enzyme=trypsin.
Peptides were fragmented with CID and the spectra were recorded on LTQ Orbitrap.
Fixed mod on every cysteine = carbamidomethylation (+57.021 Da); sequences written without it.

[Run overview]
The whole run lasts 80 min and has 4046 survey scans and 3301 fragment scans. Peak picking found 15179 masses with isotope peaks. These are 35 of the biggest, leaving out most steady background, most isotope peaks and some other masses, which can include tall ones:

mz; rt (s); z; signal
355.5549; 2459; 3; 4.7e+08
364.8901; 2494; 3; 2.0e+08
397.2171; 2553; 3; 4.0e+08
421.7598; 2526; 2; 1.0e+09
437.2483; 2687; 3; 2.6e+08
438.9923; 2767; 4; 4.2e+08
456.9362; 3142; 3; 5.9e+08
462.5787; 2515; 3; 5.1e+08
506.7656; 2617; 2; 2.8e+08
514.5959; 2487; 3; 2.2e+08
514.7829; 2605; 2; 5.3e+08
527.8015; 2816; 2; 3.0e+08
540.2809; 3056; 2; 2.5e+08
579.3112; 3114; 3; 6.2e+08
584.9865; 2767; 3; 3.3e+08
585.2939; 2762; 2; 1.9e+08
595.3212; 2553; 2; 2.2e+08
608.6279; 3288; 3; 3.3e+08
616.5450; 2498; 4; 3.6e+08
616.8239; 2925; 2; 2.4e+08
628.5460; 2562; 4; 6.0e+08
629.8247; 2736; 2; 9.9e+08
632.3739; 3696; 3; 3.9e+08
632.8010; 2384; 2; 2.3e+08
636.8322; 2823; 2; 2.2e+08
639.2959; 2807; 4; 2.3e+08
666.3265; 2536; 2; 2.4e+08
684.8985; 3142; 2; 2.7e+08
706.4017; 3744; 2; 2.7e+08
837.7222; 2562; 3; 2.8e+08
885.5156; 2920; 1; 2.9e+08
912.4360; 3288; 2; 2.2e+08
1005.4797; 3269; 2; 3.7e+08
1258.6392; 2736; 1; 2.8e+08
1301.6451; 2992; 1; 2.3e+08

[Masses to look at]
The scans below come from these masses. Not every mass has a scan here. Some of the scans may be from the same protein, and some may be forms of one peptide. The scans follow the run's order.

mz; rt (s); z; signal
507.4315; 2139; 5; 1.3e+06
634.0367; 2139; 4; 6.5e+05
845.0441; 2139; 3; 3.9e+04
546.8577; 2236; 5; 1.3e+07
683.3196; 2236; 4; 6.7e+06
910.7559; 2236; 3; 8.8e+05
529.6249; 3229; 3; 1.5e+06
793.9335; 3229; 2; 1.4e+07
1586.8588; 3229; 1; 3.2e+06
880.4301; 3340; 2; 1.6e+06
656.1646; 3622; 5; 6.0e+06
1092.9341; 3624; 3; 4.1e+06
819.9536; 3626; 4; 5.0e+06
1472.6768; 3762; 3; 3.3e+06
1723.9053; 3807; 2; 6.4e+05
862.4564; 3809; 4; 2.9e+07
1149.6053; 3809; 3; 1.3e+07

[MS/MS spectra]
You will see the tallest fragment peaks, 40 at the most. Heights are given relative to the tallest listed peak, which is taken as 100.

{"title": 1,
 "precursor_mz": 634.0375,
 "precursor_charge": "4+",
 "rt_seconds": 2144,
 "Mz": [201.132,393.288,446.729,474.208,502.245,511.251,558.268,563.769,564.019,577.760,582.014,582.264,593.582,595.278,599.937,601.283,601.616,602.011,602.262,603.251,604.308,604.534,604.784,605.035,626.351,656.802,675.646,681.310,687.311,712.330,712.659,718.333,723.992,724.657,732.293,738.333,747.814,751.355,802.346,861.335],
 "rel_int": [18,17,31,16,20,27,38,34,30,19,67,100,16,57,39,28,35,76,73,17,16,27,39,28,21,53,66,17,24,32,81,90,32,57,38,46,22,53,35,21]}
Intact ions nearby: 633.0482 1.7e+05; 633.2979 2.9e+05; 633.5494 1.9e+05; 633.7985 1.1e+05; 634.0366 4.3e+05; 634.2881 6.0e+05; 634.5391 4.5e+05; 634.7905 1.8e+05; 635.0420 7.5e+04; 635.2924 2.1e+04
Leading candidate: [Gln->pyro-Glu]-QPHQEEEHEQKEEHEWHRK
Reliability: probable, 90%
Peak annotations: 582.264 (y17++++ 13C) | 582.014 (y17++++) | 558.268 (y12+++) | 732.293 (b6) | 601.616 (y13+++ 13C) | 446.729 (y6++) | 601.283 (y13+++) | 511.251 (y7++) | 687.311 (y15+++) | 747.814 (b12-H2O++) | 626.351 (y4) | 861.335 (b7) | 502.245 (y7-H2O++) | 603.251 (b5) | 474.208 (b4) | 593.582 (b14+++)

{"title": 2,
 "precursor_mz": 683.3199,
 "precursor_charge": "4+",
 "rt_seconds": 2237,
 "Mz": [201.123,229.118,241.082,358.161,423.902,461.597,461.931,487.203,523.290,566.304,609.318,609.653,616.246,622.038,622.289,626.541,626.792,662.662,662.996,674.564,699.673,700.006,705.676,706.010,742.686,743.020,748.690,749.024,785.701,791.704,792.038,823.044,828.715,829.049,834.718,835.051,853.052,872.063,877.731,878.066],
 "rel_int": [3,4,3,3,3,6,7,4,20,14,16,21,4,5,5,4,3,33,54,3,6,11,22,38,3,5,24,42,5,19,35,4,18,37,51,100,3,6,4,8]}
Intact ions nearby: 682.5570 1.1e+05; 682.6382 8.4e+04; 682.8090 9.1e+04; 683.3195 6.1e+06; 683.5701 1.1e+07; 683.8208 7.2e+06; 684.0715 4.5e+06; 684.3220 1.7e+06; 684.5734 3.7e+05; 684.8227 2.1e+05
Leading candidate: VEEEEECEEGQIPRPRPQHPER
Reliability: confident, 99%
Peak annotations: 835.051 (y20+++ 13C) | 662.996 (y16+++ 13C) | 834.718 (y20+++) | 749.024 (y18+++ 13C) | 706.010 (y17+++ 13C) | 792.038 (y19+++ 13C) | 662.662 (y16+++) | 748.690 (y18+++) | 705.676 (y17+++) | 609.653 (y15+++ 13C) | 523.290 (y13+++) | 791.704 (y19+++) | 609.318 (y15+++) | 566.304 (y14+++) | 878.066 (y21+++ 13C) | 461.931 (y11+++ 13C) | 461.597 (y11+++) | 229.118 (b2) | 487.203 (b4) | 877.731 (y21+++) | 616.246 (b5) | 423.902 (y10+++) | 358.161 (b3) | 201.123 (a2)

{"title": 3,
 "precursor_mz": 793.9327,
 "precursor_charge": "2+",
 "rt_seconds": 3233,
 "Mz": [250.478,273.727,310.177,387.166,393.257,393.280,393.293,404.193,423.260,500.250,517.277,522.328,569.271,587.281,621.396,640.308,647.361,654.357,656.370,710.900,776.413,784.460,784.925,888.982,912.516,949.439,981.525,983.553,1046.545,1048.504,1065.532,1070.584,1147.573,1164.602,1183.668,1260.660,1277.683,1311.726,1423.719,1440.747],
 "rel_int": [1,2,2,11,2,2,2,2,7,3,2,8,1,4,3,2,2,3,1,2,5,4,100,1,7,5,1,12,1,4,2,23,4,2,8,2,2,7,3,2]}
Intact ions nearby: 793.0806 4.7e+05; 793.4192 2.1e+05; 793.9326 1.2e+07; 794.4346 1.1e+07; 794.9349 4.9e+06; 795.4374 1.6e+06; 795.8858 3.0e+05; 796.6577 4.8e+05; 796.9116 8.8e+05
Leading candidate: QFQLSAQYVVLYK
Reliability: confident, 99%
Peak annotations: 784.925 (precursor-H2O++) | 1070.584 (y9) | 983.553 (y8) | 387.166 (b3-NH3) | 1183.668 (y10) | 522.328 (y4) | 423.260 (y3) | 1311.726 (y11) | 912.516 (y7) | 949.439 (b8-NH3) | 1048.504 (b9-NH3) | 1147.573 (b10-NH3) | 784.460 (y6) | 587.281 (b5-NH3) | 500.250 (b4-NH3) | 1423.719 (b12-NH3) | 621.396 (y5) | 1260.660 (b11-NH3) | 1277.683 (b11) | 404.193 (b3) | 1164.602 (b10) | 517.277 (b4) | 1440.747 (b12) | 310.177 (y2) | 1065.532 (b9) | 647.361 (y11-H2O++) | 656.370 (y11++)

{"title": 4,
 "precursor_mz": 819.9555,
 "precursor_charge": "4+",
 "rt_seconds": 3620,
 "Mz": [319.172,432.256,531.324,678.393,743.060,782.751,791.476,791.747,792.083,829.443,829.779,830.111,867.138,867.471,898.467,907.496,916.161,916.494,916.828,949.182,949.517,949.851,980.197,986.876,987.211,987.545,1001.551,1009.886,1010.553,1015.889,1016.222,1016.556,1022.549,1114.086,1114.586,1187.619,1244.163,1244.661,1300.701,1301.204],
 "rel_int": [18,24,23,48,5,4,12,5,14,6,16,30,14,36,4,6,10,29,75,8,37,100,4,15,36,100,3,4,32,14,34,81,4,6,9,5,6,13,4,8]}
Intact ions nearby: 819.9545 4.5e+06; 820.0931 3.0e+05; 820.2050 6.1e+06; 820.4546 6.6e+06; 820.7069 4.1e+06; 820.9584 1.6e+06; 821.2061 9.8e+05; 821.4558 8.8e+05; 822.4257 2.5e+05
Leading candidate: IVQFQSKPNTILLPHHADADFLLFVLSGR
Reliability: probable, 90%
Peak annotations: 987.545 (b26+++ 13C2) | 1016.556 (b27+++ 13C2) | 916.828 (b24+++ 13C2) | 678.393 (y6) | 867.471 (b23+++ 13C) | 987.211 (b26+++ 13C) | 1016.222 (b27+++ 13C) | 830.111 (b22+++ 13C2) | 916.494 (b24+++ 13C) | 432.256 (y4) | 531.324 (y5) | 319.172 (y3) | 829.779 (b22+++ 13C) | 986.876 (b26+++) | 1015.889 (b27+++) | 867.138 (b23+++) | 792.083 (b21+++ 13C) | 791.476 (y7) | 916.161 (b24+++) | 949.182 (b25+++) | 829.443 (b22+++) | 791.747 (b21+++)

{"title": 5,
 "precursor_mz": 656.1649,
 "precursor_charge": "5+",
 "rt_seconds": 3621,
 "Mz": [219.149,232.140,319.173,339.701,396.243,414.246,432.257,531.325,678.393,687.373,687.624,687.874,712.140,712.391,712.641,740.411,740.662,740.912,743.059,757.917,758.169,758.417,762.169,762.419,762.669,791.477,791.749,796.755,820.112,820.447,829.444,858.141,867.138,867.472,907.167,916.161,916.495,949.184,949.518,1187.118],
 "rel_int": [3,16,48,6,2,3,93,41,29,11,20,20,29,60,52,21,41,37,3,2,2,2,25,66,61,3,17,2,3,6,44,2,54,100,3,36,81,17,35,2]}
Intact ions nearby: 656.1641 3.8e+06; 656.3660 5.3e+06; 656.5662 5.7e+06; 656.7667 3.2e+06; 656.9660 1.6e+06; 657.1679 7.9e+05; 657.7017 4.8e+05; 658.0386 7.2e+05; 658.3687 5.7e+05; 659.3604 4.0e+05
The same neutral mass as scan 4, at another charge and at about the same time. Shared peaks include scan 4's b23+++, b24+++, b25+++, y3, y4, y5, y6 and y7.
Leading candidate: IVQFQSKPNTILLPHHADADFLLFVLSGR
Reliability: probable, 90%
Peak annotations: 867.472 (b23+++ 13C) | 432.257 (y4) | 916.495 (b24+++ 13C) | 867.138 (b23+++) | 319.173 (y3) | 829.444 (b22+++) | 531.325 (y5) | 916.161 (b24+++) | 949.518 (b25+++ 13C) | 678.393 (y6) | 791.749 (b21+++) | 949.184 (b25+++) | 232.140 (y2) | 339.701 (y6++) | 791.477 (y7) | 414.246 (y4-H2O) | 396.243 (y7++) | 1187.118 (b21++)

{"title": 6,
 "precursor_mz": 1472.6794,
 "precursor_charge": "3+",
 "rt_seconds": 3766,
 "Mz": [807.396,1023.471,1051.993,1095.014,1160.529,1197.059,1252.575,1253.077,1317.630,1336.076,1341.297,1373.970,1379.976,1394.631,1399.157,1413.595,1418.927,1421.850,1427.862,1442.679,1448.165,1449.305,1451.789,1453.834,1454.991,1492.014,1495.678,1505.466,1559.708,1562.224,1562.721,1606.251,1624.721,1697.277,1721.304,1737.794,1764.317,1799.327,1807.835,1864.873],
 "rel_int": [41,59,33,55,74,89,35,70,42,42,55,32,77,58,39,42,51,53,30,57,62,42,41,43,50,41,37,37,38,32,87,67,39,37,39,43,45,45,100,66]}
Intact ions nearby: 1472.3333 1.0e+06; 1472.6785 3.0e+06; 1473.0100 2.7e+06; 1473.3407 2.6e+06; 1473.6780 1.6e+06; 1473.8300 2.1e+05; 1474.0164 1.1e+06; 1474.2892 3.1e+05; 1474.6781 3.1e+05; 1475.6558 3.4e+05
Leading candidate: YDDFFLSSTQAQQSYLQGFSHNILETSFHSEFEEINR picked at isotope +1
Reliability: probable, 90%
Peak annotations: 1807.835 (y31++) | 1197.059 (y20++) | 1562.721 (y26-NH3++ 13C) | 1160.529 (y9) | 1253.077 (y21-NH3++ 13C) | 1606.251 (y27++) | 1023.471 (y8) | 1394.631 (y11) | 1442.679 (y24++) | 1341.297 (y34+++) | 1095.014 (y18++) | 1764.317 (y30++) | 1799.327 (y31-NH3++) | 1737.794 (y14) | 1317.630 (y22++) | 807.396 (y6) | 1399.157 (y23++) | 1624.721 (y13) | 1495.678 (y12) | 1252.575 (y21-NH3++) | 1562.224 (y26-NH3++)

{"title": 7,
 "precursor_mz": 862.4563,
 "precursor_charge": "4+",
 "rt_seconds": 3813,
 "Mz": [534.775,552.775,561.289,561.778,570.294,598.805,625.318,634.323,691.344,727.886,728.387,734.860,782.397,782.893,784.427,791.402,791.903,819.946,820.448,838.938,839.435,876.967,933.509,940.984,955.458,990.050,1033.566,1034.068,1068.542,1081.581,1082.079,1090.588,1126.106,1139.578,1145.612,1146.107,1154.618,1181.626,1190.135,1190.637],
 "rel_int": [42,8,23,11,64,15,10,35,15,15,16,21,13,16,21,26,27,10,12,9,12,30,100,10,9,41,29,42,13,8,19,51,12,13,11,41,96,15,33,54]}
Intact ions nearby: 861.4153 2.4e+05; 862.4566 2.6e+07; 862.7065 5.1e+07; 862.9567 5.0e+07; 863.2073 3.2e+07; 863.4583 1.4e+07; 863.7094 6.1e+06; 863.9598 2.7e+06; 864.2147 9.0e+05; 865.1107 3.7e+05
Leading candidate: TNDRPSIGNLAGANSLLNALPEEVIQHTFNLK
Reliability: probable, 90%
Peak annotations: 933.509 (y16++) | 1154.618 (y21++) | 570.294 (b11++) | 1190.637 (y22++ 13C) | 1090.588 (y19++) | 534.775 (b10++) | 1034.068 (y18++ 13C) | 990.050 (y17++) | 1146.107 (y21-NH3++) | 634.323 (b13++) | 1190.135 (y22++) | 876.967 (y15++) | 1033.566 (y18++) | 791.903 (b16++ 13C) | 791.402 (b16++) | 561.289 (b11-H2O++) | 734.860 (b15++) | 784.427 (y13++) | 1082.079 (y19-NH3++) | 728.387 (y12++ 13C) | 782.893 (b16-NH3++) | 598.805 (b12++) | 727.886 (y12++) | 691.344 (b14++) | 1181.626 (y22-NH3++) | 782.397 (b16-H2O++) | 1139.578 (b11) | 1068.542 (b10) | 839.435 (b17-NH3++) | 1126.106 (y20++) | 820.448 (y14++ 13C) | 1145.612 (y21-H2O++) | 561.778 (b11-NH3++) | 625.318 (b13-H2O++) | 819.946 (y14++) | 838.938 (b17-H2O++) | 955.458 (b9) | 1081.581 (y19-H2O++)

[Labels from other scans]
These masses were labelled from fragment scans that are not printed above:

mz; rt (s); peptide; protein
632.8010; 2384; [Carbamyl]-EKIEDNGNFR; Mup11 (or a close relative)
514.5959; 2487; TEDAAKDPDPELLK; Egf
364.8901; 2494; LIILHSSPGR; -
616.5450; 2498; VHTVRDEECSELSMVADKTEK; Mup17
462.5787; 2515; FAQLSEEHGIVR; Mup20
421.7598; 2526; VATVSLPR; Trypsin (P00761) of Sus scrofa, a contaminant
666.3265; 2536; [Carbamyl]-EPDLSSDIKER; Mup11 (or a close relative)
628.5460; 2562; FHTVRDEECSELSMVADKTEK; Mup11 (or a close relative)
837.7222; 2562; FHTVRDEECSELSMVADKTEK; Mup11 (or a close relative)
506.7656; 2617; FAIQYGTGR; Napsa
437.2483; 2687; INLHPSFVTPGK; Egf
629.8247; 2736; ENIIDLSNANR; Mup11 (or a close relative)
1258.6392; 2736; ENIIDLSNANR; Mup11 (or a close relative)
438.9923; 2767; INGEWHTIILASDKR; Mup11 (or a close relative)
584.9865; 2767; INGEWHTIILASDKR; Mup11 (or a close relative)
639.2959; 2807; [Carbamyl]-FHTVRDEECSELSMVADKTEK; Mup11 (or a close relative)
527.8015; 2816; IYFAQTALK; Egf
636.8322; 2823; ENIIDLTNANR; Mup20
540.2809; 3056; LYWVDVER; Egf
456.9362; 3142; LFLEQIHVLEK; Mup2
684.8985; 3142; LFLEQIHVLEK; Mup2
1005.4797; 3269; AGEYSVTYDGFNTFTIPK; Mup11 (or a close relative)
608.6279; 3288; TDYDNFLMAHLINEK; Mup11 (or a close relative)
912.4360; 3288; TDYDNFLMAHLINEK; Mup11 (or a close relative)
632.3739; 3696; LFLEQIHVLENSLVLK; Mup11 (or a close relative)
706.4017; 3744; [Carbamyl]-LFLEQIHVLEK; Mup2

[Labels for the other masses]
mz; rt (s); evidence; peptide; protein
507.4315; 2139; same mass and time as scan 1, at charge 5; [Gln->pyro-Glu]-QPHQEEEHEQKEEHEWHRK; -
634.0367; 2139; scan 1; [Gln->pyro-Glu]-QPHQEEEHEQKEEHEWHRK; -
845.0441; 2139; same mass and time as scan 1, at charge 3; [Gln->pyro-Glu]-QPHQEEEHEQKEEHEWHRK; -
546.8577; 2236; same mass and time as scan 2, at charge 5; VEEEEECEEGQIPRPRPQHPER; -
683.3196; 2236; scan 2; VEEEEECEEGQIPRPRPQHPER; -
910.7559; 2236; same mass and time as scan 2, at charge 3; VEEEEECEEGQIPRPRPQHPER; -
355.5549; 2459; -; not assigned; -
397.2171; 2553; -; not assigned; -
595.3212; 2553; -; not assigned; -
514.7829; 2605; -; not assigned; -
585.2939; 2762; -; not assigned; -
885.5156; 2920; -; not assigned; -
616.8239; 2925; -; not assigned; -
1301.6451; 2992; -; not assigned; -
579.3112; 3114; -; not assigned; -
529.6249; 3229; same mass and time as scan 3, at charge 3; QFQLSAQYVVLYK; -
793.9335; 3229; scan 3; QFQLSAQYVVLYK; -
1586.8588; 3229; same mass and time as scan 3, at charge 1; QFQLSAQYVVLYK; -
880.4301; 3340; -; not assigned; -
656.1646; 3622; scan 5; IVQFQSKPNTILLPHHADADFLLFVLSGR; -
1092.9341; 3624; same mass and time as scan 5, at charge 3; IVQFQSKPNTILLPHHADADFLLFVLSGR; -
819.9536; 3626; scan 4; IVQFQSKPNTILLPHHADADFLLFVLSGR; -
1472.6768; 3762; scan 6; YDDFFLSSTQAQQSYLQGFSHNILETSFHSEFEEINR picked at isotope +1; -
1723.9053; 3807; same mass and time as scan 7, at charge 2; TNDRPSIGNLAGANSLLNALPEEVIQHTFNLK; -
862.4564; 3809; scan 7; TNDRPSIGNLAGANSLLNALPEEVIQHTFNLK; -
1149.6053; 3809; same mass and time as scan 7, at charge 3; TNDRPSIGNLAGANSLLNALPEEVIQHTFNLK; -